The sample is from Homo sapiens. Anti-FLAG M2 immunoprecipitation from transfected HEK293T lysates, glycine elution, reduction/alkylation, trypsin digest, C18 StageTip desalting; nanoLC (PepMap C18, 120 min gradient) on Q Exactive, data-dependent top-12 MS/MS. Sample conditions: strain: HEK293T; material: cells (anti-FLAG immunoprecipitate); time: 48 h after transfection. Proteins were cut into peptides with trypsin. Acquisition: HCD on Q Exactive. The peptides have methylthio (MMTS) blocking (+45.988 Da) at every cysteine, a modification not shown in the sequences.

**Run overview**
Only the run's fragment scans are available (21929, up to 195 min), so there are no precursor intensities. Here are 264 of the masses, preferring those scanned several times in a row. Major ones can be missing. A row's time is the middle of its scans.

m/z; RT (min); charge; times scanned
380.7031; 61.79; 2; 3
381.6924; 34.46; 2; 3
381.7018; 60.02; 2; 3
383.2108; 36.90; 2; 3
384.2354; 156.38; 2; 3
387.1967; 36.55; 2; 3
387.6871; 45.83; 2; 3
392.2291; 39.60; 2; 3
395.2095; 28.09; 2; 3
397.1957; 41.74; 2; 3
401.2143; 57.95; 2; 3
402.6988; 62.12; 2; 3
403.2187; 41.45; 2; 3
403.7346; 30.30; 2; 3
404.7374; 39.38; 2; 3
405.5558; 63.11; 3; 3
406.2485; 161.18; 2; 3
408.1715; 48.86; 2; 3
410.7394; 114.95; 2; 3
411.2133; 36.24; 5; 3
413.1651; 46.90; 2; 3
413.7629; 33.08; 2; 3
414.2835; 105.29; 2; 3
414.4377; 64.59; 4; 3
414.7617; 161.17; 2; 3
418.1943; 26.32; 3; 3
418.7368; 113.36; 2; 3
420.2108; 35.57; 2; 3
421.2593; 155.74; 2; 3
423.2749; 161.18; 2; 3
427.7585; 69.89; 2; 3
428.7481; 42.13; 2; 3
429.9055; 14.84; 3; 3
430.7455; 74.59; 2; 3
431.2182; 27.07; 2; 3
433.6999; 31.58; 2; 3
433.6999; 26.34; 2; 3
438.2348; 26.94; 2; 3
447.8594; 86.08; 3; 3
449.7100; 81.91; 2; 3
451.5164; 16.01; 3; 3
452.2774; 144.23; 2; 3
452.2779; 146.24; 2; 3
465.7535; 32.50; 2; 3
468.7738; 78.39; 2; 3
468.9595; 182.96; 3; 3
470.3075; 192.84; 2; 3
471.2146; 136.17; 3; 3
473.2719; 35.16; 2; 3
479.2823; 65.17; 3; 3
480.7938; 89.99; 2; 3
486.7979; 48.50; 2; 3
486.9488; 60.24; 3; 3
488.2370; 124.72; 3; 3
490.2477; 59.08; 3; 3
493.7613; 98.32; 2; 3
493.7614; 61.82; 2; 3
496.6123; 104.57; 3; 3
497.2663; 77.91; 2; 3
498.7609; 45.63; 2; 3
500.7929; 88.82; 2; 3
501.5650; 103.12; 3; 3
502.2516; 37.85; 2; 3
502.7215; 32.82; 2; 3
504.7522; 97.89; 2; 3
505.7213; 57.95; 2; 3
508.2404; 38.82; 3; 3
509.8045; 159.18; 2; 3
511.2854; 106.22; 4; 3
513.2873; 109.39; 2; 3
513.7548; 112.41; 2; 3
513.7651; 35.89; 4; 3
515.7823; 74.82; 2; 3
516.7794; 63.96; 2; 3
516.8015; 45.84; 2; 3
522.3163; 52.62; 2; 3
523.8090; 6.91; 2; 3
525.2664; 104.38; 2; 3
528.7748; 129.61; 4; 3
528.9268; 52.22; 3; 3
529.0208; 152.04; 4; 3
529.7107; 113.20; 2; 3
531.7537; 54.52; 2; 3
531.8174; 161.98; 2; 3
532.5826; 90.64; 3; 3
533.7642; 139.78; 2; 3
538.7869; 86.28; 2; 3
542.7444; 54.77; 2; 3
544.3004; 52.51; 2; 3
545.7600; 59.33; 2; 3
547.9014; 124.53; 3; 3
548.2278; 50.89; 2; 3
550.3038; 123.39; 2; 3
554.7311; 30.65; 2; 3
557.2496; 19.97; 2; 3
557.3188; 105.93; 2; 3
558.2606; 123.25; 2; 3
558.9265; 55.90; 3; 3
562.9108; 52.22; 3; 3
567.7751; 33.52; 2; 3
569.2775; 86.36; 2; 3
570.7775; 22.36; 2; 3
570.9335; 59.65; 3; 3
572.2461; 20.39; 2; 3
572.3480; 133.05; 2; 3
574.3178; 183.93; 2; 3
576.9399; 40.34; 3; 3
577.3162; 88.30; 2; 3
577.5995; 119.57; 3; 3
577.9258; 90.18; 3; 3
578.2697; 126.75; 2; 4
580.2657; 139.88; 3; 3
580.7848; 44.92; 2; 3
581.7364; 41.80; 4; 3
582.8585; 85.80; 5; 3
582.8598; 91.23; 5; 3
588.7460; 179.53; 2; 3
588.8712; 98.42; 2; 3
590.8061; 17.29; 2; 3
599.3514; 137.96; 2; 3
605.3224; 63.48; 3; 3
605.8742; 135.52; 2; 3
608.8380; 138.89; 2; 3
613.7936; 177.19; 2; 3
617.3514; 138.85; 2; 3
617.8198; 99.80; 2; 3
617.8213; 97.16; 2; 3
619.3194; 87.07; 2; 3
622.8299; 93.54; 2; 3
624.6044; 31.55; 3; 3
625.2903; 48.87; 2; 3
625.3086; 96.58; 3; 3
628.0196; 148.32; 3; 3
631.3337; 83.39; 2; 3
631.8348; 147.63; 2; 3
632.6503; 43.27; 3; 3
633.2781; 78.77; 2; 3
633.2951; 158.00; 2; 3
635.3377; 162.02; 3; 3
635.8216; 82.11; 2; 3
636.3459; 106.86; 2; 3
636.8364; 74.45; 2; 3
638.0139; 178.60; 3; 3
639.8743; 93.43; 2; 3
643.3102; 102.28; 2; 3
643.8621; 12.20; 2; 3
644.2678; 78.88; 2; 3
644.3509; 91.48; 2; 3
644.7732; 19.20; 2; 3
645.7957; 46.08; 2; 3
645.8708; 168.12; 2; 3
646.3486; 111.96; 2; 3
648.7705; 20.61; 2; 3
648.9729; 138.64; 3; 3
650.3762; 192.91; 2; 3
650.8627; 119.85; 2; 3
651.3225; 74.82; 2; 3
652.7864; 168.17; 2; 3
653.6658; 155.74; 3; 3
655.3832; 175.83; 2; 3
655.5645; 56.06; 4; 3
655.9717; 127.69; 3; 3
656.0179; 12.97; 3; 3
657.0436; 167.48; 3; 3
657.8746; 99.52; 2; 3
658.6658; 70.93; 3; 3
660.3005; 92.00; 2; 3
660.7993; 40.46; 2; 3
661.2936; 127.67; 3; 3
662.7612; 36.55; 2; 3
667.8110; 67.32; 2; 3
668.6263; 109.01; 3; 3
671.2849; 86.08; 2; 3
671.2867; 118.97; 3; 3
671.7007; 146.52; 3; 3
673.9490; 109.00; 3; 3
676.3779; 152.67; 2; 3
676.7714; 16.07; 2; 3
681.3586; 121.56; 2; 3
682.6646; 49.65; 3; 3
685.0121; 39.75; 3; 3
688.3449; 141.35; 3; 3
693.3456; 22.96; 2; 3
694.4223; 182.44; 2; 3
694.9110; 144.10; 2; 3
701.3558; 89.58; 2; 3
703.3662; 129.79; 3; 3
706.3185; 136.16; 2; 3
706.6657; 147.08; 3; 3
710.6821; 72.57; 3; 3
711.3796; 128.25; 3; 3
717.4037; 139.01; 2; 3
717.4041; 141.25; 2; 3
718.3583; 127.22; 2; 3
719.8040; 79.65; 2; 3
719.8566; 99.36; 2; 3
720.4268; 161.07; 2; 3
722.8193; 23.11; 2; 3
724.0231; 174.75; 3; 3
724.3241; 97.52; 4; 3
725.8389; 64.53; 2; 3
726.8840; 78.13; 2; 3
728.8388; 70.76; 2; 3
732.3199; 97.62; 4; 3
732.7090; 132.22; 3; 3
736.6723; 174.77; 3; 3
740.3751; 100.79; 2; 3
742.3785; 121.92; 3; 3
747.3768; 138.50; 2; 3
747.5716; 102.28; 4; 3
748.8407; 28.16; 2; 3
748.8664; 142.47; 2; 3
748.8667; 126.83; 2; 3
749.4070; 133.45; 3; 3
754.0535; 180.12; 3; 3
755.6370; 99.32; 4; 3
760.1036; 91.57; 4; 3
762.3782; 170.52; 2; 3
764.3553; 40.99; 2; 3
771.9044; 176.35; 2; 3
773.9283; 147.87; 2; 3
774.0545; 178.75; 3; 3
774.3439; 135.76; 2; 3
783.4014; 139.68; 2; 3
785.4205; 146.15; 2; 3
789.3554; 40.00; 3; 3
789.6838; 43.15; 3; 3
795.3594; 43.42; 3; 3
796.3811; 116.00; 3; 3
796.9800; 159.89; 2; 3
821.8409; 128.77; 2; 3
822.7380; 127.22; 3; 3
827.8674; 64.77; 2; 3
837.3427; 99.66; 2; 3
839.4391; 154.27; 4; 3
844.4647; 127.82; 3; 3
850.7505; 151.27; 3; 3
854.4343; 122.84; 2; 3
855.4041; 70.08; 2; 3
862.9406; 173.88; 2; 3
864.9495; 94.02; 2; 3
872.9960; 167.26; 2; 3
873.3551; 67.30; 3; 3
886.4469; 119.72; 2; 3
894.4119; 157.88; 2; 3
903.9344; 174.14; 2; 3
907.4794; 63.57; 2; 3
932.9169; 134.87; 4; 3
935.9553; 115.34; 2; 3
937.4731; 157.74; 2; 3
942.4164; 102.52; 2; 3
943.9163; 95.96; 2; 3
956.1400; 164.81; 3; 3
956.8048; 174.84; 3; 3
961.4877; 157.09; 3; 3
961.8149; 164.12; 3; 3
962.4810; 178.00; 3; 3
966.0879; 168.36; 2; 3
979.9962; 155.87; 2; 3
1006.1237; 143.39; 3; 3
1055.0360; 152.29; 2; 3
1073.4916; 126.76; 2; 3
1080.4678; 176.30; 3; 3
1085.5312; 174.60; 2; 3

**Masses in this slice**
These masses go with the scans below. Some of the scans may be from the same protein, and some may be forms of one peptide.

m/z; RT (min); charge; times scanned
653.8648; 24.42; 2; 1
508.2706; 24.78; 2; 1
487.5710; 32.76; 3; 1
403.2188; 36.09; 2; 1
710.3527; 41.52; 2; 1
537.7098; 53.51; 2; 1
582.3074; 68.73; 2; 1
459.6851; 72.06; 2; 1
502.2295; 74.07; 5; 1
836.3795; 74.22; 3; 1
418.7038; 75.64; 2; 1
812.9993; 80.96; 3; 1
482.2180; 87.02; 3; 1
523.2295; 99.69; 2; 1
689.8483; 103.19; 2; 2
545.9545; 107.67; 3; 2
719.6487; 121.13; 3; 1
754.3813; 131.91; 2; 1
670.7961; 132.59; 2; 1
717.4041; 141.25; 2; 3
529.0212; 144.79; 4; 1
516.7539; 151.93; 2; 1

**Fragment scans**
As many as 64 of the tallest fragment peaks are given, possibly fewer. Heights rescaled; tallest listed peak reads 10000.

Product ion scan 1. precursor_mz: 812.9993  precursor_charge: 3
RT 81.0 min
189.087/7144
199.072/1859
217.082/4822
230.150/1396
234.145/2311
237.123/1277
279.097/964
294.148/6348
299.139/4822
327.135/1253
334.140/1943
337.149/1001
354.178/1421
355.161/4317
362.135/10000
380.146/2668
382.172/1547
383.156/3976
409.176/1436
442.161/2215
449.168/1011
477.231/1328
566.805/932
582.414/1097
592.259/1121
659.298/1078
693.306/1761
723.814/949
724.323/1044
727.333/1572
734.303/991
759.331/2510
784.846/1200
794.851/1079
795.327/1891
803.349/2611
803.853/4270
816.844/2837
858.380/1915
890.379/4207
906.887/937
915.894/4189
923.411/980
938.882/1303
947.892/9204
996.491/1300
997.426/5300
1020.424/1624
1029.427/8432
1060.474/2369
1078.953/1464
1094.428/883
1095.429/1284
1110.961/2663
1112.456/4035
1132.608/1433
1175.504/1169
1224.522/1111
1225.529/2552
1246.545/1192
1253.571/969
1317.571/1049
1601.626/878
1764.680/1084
Interpretation: DTYYDFDAEAADHKQEEDM(ox)K
Confidence: 0.99
Protein: Transcription elongation factor SPT6 (SUPT6H, Q7KZ85)
Annotated peaks: y2 +M(ox)K 294.148, y3 +D 409.176, y6 +QEE 795.327, y7 +K 923.411, y8 +H 1060.474, y9 +D 1175.504, y10 +A 1246.545, y11 +A 1317.571, y11^2+ 659.298, y12^2+ +E 723.814, y13^2+ +A 759.331, y14^2+ +D 816.844, y15^2+ +F 890.379, y16^2+ +D 947.892, y17^2+ +Y 1029.427, y18^2+ +Y 1110.961, b2 +DT 217.082, b3 +Y 380.146, y2-64 230.150, y11-64 1253.571, y13-64^2+ 727.333, y14-64^2+ 784.846, y15-64^2+ 858.380, y16-64^2+ 915.894, y16-18^2+ 938.882, y17-64^2+ 997.426, y17-18^2+ 1020.424, y18-64^2+ 1078.953, b2-18 199.072, b3-18 362.135, a2 189.087, YD internal 279.097, YY-28 internal 299.139, YY internal 327.135, FDA internal 334.140, YYD internal 442.161, DFDA internal 449.168

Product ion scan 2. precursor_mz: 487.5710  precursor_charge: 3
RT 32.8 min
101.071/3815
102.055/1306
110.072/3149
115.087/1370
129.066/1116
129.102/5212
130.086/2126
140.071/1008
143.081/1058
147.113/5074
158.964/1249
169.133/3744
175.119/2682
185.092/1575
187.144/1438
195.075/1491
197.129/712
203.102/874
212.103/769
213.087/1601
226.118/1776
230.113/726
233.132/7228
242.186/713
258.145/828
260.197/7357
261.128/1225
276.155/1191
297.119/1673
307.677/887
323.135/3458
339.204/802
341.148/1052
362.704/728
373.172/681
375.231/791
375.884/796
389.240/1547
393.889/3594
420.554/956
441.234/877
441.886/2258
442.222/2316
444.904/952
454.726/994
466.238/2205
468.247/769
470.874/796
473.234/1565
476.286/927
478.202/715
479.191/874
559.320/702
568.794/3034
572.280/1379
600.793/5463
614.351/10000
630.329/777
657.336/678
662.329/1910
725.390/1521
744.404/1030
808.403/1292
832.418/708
Interpretation: M(ox)IGPTHGQM(ox)TVTR
Confidence: 0.99
Protein: Tyrosine-protein kinase JAK1 (JAK1, P23458)
Annotated peaks: y1 +R 175.119, y3 +VT 375.231, y4 +T 476.286, y7 +GQM(ox) 808.403, y8^2+ +H 473.234, y10^2+ +PT 572.280, y11^2+ +G 600.793, y12^2+ +I 657.336, b2 +M(ox)I 261.128, y5-64 559.320, y7-64 744.404, y8-64^2+ 441.234, y11-64^2+ 568.794, b2-64 197.129, a2 233.132, precursor-64^3+ 466.238, Q immonium 101.071, H immonium 110.072

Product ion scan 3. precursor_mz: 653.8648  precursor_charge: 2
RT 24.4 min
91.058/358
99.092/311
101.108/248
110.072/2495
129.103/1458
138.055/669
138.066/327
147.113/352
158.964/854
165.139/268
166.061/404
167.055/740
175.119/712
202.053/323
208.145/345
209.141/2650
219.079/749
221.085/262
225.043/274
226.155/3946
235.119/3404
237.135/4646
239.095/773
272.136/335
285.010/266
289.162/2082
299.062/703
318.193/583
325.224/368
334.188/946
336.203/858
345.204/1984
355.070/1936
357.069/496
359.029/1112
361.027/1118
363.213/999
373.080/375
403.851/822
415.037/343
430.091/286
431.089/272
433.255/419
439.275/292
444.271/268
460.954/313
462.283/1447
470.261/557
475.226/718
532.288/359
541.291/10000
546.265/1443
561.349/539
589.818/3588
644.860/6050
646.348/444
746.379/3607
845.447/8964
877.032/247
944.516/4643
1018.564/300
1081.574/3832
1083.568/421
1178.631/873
Interpretation: KPHVVTVAGENR
Confidence: 0.99
Protein: Transcription elongation factor SPT6 (SUPT6H, Q7KZ85)
Annotated peaks: y1 +R 175.119, y2 +N 289.162, y4 +GE 475.226, y5 +A 546.265, y7 +TV 746.379, y8 +V 845.447, y9 +V 944.516, y10 +H 1081.574, y10^2+ 541.291, y11 +P 1178.631, y11^2+ 589.818, b2 +KP 226.155, b3 +H 363.213, b4 +V 462.283, b5 +V 561.349, b10 1018.564, y2-17 272.136, y10-18^2+ 532.288, b2-18 208.145, b3-18 345.204, b4-18 444.271, a1 101.108, precursor-18^2+ 644.860, HV-28 internal 209.141, PH internal 235.119, HV internal 237.135, PHV internal 334.188, HVV internal 336.203, PHVV internal 433.255, H immonium 110.072

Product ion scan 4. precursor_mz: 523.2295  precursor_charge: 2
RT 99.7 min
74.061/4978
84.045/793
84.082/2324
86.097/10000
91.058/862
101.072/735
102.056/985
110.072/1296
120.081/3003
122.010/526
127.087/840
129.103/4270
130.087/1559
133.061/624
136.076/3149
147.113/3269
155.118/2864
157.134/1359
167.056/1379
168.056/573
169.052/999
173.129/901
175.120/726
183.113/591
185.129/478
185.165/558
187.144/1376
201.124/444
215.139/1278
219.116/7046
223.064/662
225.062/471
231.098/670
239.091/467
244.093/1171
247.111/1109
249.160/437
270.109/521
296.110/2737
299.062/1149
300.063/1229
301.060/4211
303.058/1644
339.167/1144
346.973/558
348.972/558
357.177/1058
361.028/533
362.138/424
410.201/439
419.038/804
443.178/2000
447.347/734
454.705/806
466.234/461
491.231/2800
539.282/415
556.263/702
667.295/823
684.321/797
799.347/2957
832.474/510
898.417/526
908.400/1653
Interpretation: M(ox)VDQLFCK
Confidence: 0.99
Protein: General transcription factor II-I (GTF2I, P78347)
Annotated peaks: y1 +K 147.113, y2 +C 296.110, y3 +F 443.178, y4 +L 556.263, y5 +Q 684.321, y6 +D 799.347, y7 +V 898.417, b2 +M(ox)V 247.111, b3 +D 362.138, y1-18 129.103, y1-17 130.087, y5-17 667.295, b2-64 183.113, b5-64 539.282, a2 219.116, precursor-64^2+ 491.231, DQL internal 357.177, Q-17 immonium 84.045, K-17 immonium 84.082, L/I immonium 86.097, Q immonium 101.072, F immonium 120.081

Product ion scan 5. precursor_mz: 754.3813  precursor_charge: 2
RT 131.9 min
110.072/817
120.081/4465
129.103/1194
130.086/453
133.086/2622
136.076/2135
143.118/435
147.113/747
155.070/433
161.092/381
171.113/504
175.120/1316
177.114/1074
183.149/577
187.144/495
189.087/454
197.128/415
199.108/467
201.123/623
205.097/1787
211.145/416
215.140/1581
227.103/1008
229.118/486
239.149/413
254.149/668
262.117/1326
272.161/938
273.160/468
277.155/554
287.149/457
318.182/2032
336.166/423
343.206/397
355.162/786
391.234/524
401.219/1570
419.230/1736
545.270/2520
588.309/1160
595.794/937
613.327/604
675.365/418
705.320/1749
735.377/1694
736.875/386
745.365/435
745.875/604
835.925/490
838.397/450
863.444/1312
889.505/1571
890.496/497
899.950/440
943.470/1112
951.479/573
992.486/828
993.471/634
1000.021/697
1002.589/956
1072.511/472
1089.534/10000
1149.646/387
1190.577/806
Interpretation: FGLTPEQFGENLR
Confidence: 0.99
Protein: Transcription elongation factor SPT6 (SUPT6H, Q7KZ85)
Annotated peaks: y1 +R 175.120, y5 588.309, y6 +F 735.377, y7 +Q 863.444, y8 +E 992.486, y9 +P 1089.534, y9^2+ 545.270, y10 +T 1190.577, y10^2+ 595.794, b2 +FG 205.097, b3 +L 318.182, b4 +T 419.230, y9-17 1072.511, b4-18 401.219, a4 391.234, precursor-18^2+ 745.365, precursor-17^2+ 745.875, GL-28 internal 143.118, GL internal 171.113, LT-28 internal 187.144, LT-18 internal 197.128, TP internal 199.108, LT internal 215.140, PE internal 227.103, GLT-18 internal 254.149, GLT internal 272.161, PEQ internal 355.162, F immonium 120.081
Likely also present: STGNFLTLTQAIDK [z=2] - y1 147.113, b2 189.087, y6 675.365, y8 889.505, y9 1002.589, y10 1149.646

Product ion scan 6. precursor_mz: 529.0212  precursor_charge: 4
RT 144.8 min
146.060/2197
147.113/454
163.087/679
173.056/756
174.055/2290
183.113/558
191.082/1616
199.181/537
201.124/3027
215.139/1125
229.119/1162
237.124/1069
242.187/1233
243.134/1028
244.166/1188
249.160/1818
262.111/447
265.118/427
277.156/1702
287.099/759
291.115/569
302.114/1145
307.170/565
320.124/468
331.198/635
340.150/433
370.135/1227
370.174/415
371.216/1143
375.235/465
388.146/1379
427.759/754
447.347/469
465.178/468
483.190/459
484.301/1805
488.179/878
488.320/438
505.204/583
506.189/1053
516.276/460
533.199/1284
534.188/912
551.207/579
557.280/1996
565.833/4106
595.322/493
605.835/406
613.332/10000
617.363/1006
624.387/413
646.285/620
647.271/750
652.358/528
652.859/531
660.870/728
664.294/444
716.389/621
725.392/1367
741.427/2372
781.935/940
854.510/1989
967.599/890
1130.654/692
Interpretation: none found

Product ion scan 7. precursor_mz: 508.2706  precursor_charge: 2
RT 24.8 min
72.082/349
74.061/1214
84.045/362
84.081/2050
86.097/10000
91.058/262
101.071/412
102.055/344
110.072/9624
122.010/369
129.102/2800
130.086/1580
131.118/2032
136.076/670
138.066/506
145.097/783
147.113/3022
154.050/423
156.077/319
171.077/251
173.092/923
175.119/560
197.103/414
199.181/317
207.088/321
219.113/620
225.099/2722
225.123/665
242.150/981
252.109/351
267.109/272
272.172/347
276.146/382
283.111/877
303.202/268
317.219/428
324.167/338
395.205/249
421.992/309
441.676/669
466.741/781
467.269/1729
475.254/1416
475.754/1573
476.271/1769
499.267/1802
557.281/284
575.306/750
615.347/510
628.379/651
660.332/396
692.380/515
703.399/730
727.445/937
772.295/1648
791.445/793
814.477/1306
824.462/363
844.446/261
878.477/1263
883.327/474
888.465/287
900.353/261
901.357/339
Interpretation: HSVAVM(ox)TVR
Confidence: 0.99
Protein: Serine/threonine-protein kinase RIO1 (RIOK1, Q9BRS2)
Annotated peaks: y1 +R 175.119, y6 692.380, y7 +V 791.445, y8 +S 878.477, b2 +HS 225.099, b3 +V 324.167, b4 +A 395.205, y6-64 628.379, y7-64 727.445, y8-64 814.477, b2-18 207.088, a2 197.103, precursor-64^2+ 476.271, precursor-18^2+ 499.267, V immonium 72.082, T immonium 74.061, H immonium 110.072

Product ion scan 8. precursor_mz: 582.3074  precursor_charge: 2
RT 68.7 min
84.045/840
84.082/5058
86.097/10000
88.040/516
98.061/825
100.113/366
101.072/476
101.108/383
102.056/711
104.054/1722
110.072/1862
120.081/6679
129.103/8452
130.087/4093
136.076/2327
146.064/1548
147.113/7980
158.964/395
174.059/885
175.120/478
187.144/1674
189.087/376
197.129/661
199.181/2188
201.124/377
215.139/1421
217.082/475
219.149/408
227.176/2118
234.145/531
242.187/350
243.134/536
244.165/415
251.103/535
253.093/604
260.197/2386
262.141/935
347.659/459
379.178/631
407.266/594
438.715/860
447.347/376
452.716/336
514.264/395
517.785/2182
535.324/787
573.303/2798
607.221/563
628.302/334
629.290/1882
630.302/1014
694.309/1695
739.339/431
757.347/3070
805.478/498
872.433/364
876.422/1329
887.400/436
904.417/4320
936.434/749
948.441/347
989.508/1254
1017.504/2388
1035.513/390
Interpretation: ELRDDQFLK
Confidence: 0.99
Protein: Transcription elongation factor SPT6 (SUPT6H, Q7KZ85)
Annotated peaks: y1 +K 147.113, y2 +L 260.197, y3 +F 407.266, y4 +Q 535.324, y8^2+ 517.785, b2 +EL 243.134, b4 +RD 514.264, b5 +D 629.290, b6 +Q 757.347, b6^2+ 379.178, b7 +F 904.417, b7^2+ 452.716, b8 +L 1017.504, y1-18 129.103, y1-17 130.087, y2-18 242.187, b6-18 739.339, b7-17 887.400, a1 102.056, a2 215.139, a7 876.422, a8 989.508, precursor-18^2+ 573.303, E-18 immonium 84.045, K-17 immonium 84.082, L/I immonium 86.097, D immonium 88.040, Q immonium 101.072, K immonium 101.108, F immonium 120.081

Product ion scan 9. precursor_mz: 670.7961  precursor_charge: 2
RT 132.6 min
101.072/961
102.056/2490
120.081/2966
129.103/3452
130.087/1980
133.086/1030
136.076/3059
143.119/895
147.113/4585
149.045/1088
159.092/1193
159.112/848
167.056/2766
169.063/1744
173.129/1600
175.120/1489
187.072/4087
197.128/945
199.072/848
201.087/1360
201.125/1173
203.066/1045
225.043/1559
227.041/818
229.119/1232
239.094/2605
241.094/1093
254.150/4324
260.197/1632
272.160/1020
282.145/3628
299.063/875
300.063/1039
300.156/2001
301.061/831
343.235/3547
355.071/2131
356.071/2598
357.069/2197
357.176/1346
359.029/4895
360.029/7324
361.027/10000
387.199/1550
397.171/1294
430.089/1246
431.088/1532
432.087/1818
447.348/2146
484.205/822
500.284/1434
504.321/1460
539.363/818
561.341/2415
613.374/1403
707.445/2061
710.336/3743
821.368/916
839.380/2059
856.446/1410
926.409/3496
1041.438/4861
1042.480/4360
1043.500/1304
Interpretation: EGIDSECGPFIK
Confidence: 0.99
Protein: Tyrosine-protein kinase JAK1 (JAK1, P23458)
Annotated peaks: y1 +K 147.113, y2 +I 260.197, y4 +PF 504.321, y5 +G 561.341, y6 +C 710.336, y7 +E 839.380, y8 +S 926.409, y9 +D 1041.438, b2 +EG 187.072, b3 +I 300.156, y1-18 129.103, y1-17 130.087, y7-18 821.368, b2-18 169.063, b3-18 282.145, b4-18 397.171, b5-18 484.205, a1 102.056, a3 272.160, F immonium 120.081

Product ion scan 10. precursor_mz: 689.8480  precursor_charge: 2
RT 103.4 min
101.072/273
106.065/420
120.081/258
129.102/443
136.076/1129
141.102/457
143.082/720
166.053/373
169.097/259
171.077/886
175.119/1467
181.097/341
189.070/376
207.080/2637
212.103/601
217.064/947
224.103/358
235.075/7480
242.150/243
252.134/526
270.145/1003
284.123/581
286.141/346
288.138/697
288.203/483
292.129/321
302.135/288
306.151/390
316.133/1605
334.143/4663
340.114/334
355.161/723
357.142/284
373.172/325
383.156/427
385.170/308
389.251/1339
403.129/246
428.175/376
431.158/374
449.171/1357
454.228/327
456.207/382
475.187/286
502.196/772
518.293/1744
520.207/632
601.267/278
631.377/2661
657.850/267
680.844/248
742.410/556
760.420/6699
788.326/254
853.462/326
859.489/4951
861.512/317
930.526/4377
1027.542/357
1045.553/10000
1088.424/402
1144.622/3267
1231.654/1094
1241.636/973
Interpretation: M(ox)SVDAVEIETLR
Confidence: 0.99
Protein: General transcription factor II-I (GTF2I, P78347)
Annotated peaks: y1 +R 175.119, y2 +L 288.203, y3 +T 389.251, y4 +E 518.293, y5 +I 631.377, y6 +E 760.420, y7 +V 859.489, y8 +A 930.526, y9 +D 1045.553, y10 +V 1144.622, y11 +S 1231.654, b2 +M(ox)S 235.075, b3 +V 334.143, b4 +D 449.171, b5 +A 520.207, y6-18 742.410, y9-18 1027.542, b2-64 171.077, b2-18 217.064, b3-64 270.145, b3-18 316.133, b4-64 385.170, b4-18 431.158, b5-64 456.207, b5-18 502.196, b6-18 601.267, a2 207.080, a3 306.151, precursor-64^2+ 657.850, precursor-18^2+ 680.844, SVD-18 internal 284.123, VDA internal 286.141, SVD internal 302.135, SVDA internal 373.172

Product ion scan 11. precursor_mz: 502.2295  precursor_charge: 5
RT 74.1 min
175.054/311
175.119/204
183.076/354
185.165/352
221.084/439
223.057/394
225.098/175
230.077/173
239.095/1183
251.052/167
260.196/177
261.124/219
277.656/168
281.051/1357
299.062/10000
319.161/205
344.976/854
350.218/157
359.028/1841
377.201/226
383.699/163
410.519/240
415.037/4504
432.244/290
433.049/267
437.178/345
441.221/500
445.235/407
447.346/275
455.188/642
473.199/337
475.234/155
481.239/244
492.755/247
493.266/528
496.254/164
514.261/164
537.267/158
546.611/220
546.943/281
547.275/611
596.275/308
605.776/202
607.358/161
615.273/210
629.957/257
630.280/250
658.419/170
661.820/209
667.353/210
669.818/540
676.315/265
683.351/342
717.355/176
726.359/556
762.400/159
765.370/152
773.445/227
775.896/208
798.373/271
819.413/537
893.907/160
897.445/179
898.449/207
Interpretation: EAGNTFTCSVLHEGLHNHHTEK
Confidence: 0.90
Annotated peaks: y3 +TEK 377.201, y4 +H 514.261, y6 +NH 765.370, y11^2+ 669.818, y12^2+ +L 726.359, y13^2+ +V 775.896, y14^2+ +S 819.413, y14^3+ 546.611, y15^2+ +C 893.907, y15^3+ 596.275, y16^3+ +T 629.957, b5 473.199, y4-18 496.254, y12-18^2+ 717.355, b2-18 183.076, b5-18 455.188, y14^3+ isotope 546.943

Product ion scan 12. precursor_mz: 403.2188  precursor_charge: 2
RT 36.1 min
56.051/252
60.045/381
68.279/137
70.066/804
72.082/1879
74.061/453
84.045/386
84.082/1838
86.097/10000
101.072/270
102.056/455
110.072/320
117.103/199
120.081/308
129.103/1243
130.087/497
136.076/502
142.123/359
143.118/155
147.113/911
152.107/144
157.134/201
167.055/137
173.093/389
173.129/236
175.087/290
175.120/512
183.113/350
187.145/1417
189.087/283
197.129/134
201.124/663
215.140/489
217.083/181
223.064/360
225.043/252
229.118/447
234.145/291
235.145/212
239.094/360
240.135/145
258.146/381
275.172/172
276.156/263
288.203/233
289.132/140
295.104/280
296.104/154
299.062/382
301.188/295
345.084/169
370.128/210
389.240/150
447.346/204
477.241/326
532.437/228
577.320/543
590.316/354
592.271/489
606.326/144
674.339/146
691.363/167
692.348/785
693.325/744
Interpretation: LDSTLEK
Confidence: 0.98
Protein: Mitochondrial inner membrane m-AAA protease component AFG3L2 (AFG3L2, Q9Y4W6)
Annotated peaks: y1 +K 147.113, y2 +E 276.156, y3 +L 389.240, y5 +ST 577.320, y6 +D 692.348, b2 +LD 229.118, y1-18 129.103, y1-17 130.087, y2-18 258.146, y6-18 674.339, a2 201.124, TL-28 internal 187.145, ST internal 189.087, TL-18 internal 197.129, TL internal 215.140, S immonium 60.045, T immonium 74.061, E-18 immonium 84.045, K-17 immonium 84.082, L/I immonium 86.097, E immonium 102.056

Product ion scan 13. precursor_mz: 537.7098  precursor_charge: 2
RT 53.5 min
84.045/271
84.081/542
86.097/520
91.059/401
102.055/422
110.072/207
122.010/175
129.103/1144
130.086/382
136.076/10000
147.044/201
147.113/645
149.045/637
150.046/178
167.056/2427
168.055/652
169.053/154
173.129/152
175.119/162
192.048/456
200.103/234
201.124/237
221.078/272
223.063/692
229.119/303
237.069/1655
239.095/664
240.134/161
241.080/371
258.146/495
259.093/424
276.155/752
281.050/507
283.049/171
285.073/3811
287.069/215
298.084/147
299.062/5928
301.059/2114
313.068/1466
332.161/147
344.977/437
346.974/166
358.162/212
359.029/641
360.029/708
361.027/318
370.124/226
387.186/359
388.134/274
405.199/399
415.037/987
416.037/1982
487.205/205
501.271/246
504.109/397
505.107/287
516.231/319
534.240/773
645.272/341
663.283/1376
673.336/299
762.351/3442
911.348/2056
Interpretation: YCVEEEEK
Confidence: 0.99
Protein: General transcription factor II-I (GTF2I, P78347)
Annotated peaks: y1 +K 147.113, y2 +E 276.155, y3 +E 405.199, y4 +E 534.240, y5 +E 663.283, y6 +V 762.351, y7 +C 911.348, b2 +YC 313.068, y1-18 129.103, y1-17 130.086, y2-18 258.146, y3-18 387.186, y4-18 516.231, y5-18 645.272, a2 285.073, VE-28 internal 201.124, VE internal 229.119, EE-18 internal 241.080, EE internal 259.093, VEE internal 358.162, EEE-18 internal 370.124, EEE internal 388.134, VEEE internal 487.205, E-18 immonium 84.045, K-17 immonium 84.081, E immonium 102.055, Y immonium 136.076

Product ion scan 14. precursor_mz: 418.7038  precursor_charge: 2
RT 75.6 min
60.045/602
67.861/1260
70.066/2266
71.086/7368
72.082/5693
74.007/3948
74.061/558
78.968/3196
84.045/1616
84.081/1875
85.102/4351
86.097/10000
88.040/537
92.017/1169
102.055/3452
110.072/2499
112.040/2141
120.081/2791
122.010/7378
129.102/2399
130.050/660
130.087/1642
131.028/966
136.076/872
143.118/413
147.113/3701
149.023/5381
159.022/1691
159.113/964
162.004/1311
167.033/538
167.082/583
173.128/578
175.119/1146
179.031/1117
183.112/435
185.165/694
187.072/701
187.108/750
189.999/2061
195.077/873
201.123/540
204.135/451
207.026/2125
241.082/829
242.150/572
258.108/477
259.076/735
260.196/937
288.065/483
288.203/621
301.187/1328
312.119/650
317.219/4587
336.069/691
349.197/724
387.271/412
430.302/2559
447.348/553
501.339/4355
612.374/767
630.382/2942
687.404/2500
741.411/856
Interpretation: CGEALGLK
Confidence: 0.99
Protein: General transcription factor II-I (GTF2I, P78347)
Annotated peaks: y1 +K 147.113, y2 +L 260.196, y3 +G 317.219, y4 +L 430.302, y5 +A 501.339, y6 +E 630.382, y7 +G 687.404, b2 +CG 207.026, b3 +E 336.069, y1-18 129.102, y1-17 130.087, y6-18 612.374, a1 122.010, a2 179.031, ALG internal 242.150, GEA internal 258.108, E-18 immonium 84.045, K-17 immonium 84.081, L/I immonium 86.097, E immonium 102.055

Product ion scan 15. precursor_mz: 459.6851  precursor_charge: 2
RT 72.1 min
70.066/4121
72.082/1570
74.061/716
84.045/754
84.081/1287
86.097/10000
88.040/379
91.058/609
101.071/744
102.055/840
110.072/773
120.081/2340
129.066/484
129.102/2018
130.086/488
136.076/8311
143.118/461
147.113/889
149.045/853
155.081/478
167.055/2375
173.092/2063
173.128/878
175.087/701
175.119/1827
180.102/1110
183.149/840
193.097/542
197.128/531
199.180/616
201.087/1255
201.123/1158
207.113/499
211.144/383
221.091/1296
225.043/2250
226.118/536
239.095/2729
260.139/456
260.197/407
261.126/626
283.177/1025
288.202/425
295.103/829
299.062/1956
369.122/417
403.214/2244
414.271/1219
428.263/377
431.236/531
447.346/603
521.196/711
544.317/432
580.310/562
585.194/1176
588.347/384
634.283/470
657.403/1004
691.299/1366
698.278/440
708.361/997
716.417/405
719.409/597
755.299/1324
Interpretation: YGLNM(ox)CR
Confidence: 0.99
Protein: Small ribosomal subunit protein uS14 (RPS29, P62273)
Annotated peaks: y1 +R 175.119, y4 +NM(ox)C 585.194, y5 +L 698.278, y6 +G 755.299, b2 +YG 221.091, y4-64 521.196, y5-64 634.283, y6-64 691.299, a2 193.097, L/I immonium 86.097, Y immonium 136.076

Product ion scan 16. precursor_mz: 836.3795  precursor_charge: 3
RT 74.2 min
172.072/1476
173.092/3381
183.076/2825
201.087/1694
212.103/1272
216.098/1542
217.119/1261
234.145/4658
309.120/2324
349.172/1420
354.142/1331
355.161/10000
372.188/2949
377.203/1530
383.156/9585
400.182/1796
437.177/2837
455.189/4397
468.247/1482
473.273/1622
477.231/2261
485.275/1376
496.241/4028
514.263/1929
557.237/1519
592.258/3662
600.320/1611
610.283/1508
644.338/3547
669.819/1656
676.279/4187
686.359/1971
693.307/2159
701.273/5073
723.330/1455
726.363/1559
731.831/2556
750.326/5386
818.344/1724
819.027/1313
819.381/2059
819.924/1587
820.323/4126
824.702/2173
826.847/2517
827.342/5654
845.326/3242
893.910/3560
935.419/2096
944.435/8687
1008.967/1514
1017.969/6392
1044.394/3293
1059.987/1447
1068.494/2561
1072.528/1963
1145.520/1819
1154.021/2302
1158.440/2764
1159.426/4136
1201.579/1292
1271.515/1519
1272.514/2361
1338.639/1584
Same neutral mass as scan 11, in a different charge state and at about the same time. The peaks in common include that scan's y3, y4, y11^2+, y12^2+ and y15^2+.
Interpretation: EAGNTFTCSVLHEGLHNHHTEK
Confidence: 0.99
Annotated peaks: y3 +TEK 377.203, y4 +H 514.263, y9 1072.528, y10 +E 1201.579, y11 +H 1338.639, y11^2+ 669.819, y12^2+ +L 726.363, y15^2+ +CSV 893.910, y16^2+ +T 944.435, y17^2+ +F 1017.969, y18^2+ +T 1068.494, y20^2+ +GN 1154.021, b2 +EA 201.087, y17-18^2+ 1008.967, y18-17^2+ 1059.987, y20-17^2+ 1145.520, b2-18 183.076, b4-18 354.142, b5-18 455.189, a2 173.092

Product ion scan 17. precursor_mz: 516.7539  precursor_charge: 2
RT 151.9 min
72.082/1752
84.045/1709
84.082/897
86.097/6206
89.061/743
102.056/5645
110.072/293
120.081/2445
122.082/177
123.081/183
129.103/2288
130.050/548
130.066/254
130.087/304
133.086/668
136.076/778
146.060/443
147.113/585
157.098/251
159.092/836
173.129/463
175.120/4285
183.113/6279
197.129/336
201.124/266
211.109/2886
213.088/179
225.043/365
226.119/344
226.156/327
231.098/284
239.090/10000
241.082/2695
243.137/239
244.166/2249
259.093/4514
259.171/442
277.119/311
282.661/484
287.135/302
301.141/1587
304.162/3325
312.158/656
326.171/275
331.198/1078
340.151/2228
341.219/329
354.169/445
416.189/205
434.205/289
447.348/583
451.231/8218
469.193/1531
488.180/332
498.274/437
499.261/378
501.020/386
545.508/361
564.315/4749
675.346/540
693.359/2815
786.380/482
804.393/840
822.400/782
Interpretation: (pyro)-QVEELFER
Confidence: 0.99
Protein: General transcription factor II-I (GTF2I, P78347)
Annotated peaks: y1 +R 175.120, y2 +E 304.162, y3 +F 451.231, y4 +L 564.315, y4^2+ 282.661, y5 +E 693.359, y6 +E 822.400, b2 +(pyro)-QV 211.109, b3 +E 340.151, b4 +E 469.193, y2-17 287.135, y3-17 434.205, y5-18 675.346, y6-18 804.393, a1 84.045, a2 183.113, a3 312.158, EE-28 internal 231.098, EE-18 internal 241.082, EE internal 259.093, FE internal 277.119, V immonium 72.082, L/I immonium 86.097, E immonium 102.056, F immonium 120.081

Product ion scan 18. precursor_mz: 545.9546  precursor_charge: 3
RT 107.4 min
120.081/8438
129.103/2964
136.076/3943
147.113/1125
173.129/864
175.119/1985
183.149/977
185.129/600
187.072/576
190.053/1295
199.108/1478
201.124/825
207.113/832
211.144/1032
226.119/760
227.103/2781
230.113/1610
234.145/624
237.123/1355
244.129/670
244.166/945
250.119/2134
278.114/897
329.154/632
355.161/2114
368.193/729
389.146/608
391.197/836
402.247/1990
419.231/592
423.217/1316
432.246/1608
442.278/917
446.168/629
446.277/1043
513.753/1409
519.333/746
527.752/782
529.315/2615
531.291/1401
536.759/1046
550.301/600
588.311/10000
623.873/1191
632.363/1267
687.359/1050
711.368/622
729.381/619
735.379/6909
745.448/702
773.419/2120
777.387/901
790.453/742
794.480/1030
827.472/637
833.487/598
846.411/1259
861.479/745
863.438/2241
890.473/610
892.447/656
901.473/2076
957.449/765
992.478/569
Relative to scan 5, this peptide measures about 128.09 Da heavier. Recurring here: that scan's y1, y5, y6, y7 and y8. Shifted by that mass: that scan's b3 to 446.277 (b4 here).
Interpretation: KFGLTPEQFGENLR
Confidence: 0.99
Protein: Transcription elongation factor SPT6 (SUPT6H, Q7KZ85)
Annotated peaks: y1 +R 175.119, y3 +NL 402.247, y4 +E 531.291, y5 +G 588.311, y6 +F 735.379, y6^2+ 368.193, y7 +Q 863.438, y8 +E 992.478, b4 446.277, b7 +TPE 773.419, b8 +Q 901.473, y7-17 846.411, y7-18^2+ 423.217, y9-17^2+ 536.759, b5-18 529.315, GE internal 187.072, TP internal 199.108, PE internal 227.103, PEQ internal 355.161, FGLT internal 419.231, F immonium 120.081

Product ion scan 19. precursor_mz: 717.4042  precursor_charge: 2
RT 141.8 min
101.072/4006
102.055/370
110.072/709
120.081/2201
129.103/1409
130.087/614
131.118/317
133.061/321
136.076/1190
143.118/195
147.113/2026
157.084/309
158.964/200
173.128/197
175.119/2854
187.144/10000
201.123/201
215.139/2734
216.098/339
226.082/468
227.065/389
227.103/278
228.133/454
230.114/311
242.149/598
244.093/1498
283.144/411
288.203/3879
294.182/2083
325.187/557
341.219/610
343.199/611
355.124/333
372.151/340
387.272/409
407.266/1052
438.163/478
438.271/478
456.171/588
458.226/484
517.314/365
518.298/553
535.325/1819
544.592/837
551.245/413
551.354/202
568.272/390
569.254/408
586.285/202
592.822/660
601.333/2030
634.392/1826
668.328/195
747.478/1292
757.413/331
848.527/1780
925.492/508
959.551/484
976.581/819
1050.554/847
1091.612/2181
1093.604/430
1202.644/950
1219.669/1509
Interpretation: unassigned

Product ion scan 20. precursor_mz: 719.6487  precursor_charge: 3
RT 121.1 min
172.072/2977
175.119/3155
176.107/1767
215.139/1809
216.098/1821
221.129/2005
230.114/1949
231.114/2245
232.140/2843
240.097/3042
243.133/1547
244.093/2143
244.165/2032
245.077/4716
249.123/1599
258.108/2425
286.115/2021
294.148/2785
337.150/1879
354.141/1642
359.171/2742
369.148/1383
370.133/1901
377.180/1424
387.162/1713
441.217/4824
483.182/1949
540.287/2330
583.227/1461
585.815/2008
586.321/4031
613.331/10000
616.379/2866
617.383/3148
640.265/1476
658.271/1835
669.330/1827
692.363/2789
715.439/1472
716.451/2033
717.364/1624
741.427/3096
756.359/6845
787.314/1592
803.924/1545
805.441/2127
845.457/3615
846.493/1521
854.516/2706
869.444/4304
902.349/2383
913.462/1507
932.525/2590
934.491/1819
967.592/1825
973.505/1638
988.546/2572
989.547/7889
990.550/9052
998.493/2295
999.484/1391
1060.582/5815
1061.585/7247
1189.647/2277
Interpretation: QQNESAEDEQELSEVFM(ox)K
Confidence: 0.99
Protein: DNA-directed RNA polymerase II subunit RPB4 (POLR2D, O15514)
Annotated peaks: y2 +M(ox)K 294.148, y3 +F 441.217, y4 +V 540.287, y5 +E 669.330, y6 +S 756.359, y7 +L 869.444, y8 +E 998.493, b6 658.271, b7 +E 787.314, b8 +D 902.349, y6-64 692.363, y7-64 805.441, y8-64 934.491, b2-17 240.097, b3-17 354.141, b4-17 483.182, b6-18 640.265

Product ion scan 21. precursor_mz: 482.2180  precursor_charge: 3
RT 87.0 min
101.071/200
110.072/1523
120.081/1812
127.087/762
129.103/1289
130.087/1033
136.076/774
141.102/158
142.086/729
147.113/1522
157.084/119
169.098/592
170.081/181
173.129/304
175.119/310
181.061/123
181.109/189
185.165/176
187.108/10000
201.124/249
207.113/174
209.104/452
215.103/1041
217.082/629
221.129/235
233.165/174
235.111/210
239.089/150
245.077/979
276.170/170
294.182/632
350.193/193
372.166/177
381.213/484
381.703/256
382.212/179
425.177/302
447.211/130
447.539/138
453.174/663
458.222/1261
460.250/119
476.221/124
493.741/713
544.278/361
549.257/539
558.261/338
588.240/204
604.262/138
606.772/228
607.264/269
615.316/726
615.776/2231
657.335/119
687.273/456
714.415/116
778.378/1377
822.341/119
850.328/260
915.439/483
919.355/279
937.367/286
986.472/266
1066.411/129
Interpretation: DVDEAHYAYSFK
Confidence: 0.99
Protein: Transcription elongation factor SPT6 (SUPT6H, Q7KZ85)
Annotated peaks: y1 +K 147.113, y2 +F 294.182, y3 +S 381.213, y4 +Y 544.278, y5 +A 615.316, y6 +Y 778.378, y7 +H 915.439, y7^2+ 458.222, y8 +A 986.472, y8^2+ 493.741, y9^2+ +E 558.261, y10^2+ +D 615.776, b2 +DV 215.103, y1-18 129.103, y1-17 130.087, y2-18 276.170, y9-18^2+ 549.257, y10-18^2+ 606.772, y10-17^2+ 607.264, a2 187.108, AH-28 internal 181.109, AH internal 209.104, DE-28 internal 217.082, DE internal 245.077, AHY internal 372.166, DEAH internal 453.174, H immonium 110.072, F immonium 120.081, Y immonium 136.076

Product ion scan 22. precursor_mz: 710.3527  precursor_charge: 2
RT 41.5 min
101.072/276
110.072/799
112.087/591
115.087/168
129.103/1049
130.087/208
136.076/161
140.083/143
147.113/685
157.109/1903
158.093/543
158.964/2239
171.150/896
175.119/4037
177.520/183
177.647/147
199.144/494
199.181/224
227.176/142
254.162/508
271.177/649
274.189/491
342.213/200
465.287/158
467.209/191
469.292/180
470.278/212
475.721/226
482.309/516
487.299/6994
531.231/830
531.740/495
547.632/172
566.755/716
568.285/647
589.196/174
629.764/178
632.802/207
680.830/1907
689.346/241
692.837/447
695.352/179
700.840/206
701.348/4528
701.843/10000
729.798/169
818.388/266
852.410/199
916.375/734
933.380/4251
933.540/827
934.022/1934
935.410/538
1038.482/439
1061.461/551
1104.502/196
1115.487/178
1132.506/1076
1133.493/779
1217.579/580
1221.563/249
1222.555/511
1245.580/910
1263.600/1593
Interpretation: RPQGESYDQAIR
Confidence: 0.99
Protein: Transcription elongation factor SPT6 (SUPT6H, Q7KZ85)
Annotated peaks: y1 +R 175.119, y4 +QAI 487.299, y7 +SYD 852.410, y9 +GE 1038.482, y11 +PQ 1263.600, b2 +RP 254.162, b5 +QGE 568.285, b7 +SY 818.388, b8^2+ +D 467.209, b9 +Q 1061.461, b9^2+ 531.231, b10 +A 1132.506, b10^2+ 566.755, b11 +I 1245.580, y1-18 157.109, y1-17 158.093, y2-17 271.177, y3-17 342.213, y4-18 469.292, y4-17 470.278, b8-17 916.375, b10-17 1115.487, a10 1104.502, precursor-18^2+ 701.348, precursor-17^2+ 701.843, Q immonium 101.072, R-17 immonium 112.087, Y immonium 136.076

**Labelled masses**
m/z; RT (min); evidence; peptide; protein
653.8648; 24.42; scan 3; KPHVVTVAGENR; SUPT6H
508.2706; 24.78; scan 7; HSVAVM(ox)TVR; RIOK1
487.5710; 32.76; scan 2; M(ox)IGPTHGQM(ox)TVTR; JAK1
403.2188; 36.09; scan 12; LDSTLEK; AFG3L2
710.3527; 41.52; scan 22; RPQGESYDQAIR; SUPT6H
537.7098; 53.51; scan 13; YCVEEEEK; GTF2I
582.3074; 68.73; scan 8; ELRDDQFLK; SUPT6H
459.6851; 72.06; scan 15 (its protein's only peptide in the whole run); YGLNM(ox)CR; RPS29 (rests on one peptide)
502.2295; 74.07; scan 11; EAGNTFTCSVLHEGLHNHHTEK; -
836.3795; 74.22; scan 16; EAGNTFTCSVLHEGLHNHHTEK; -
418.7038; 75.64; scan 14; CGEALGLK; GTF2I
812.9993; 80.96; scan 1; DTYYDFDAEAADHKQEEDM(ox)K; SUPT6H
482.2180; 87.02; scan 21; DVDEAHYAYSFK; SUPT6H
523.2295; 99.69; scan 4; M(ox)VDQLFCK; GTF2I
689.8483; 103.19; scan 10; M(ox)SVDAVEIETLR; GTF2I
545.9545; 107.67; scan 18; KFGLTPEQFGENLR; SUPT6H
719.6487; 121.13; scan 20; QQNESAEDEQELSEVFM(ox)K; POLR2D
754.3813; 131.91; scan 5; FGLTPEQFGENLR; SUPT6H
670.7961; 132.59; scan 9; EGIDSECGPFIK; JAK1
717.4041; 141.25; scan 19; unlabelled; -
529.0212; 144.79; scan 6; unlabelled; -
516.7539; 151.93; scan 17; (pyro)-QVEELFER; GTF2I

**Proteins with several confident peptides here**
- Scans 1, 3, 5, 8, 18, 21 and 22: 7 peptides of Transcription elongation factor SPT6 (SUPT6H, Q7KZ85). These scans cover residues 538-551, 627-638, 647-655, 844-855, 1178-1189 and 1298-1317 of its 1726 residues.
- Scans 2 and 9: 2 peptides of Tyrosine-protein kinase JAK1 (JAK1, P23458). These scans cover residues 725-736 and 1091-1103 of its 1154 residues.
- Scans 4, 10, 13, 14 and 17: 5 peptides of General transcription factor II-I (GTF2I, P78347). These scans cover residues 79-86, 102-113, 364-371, 469-476 and 745-752 of its 998 residues.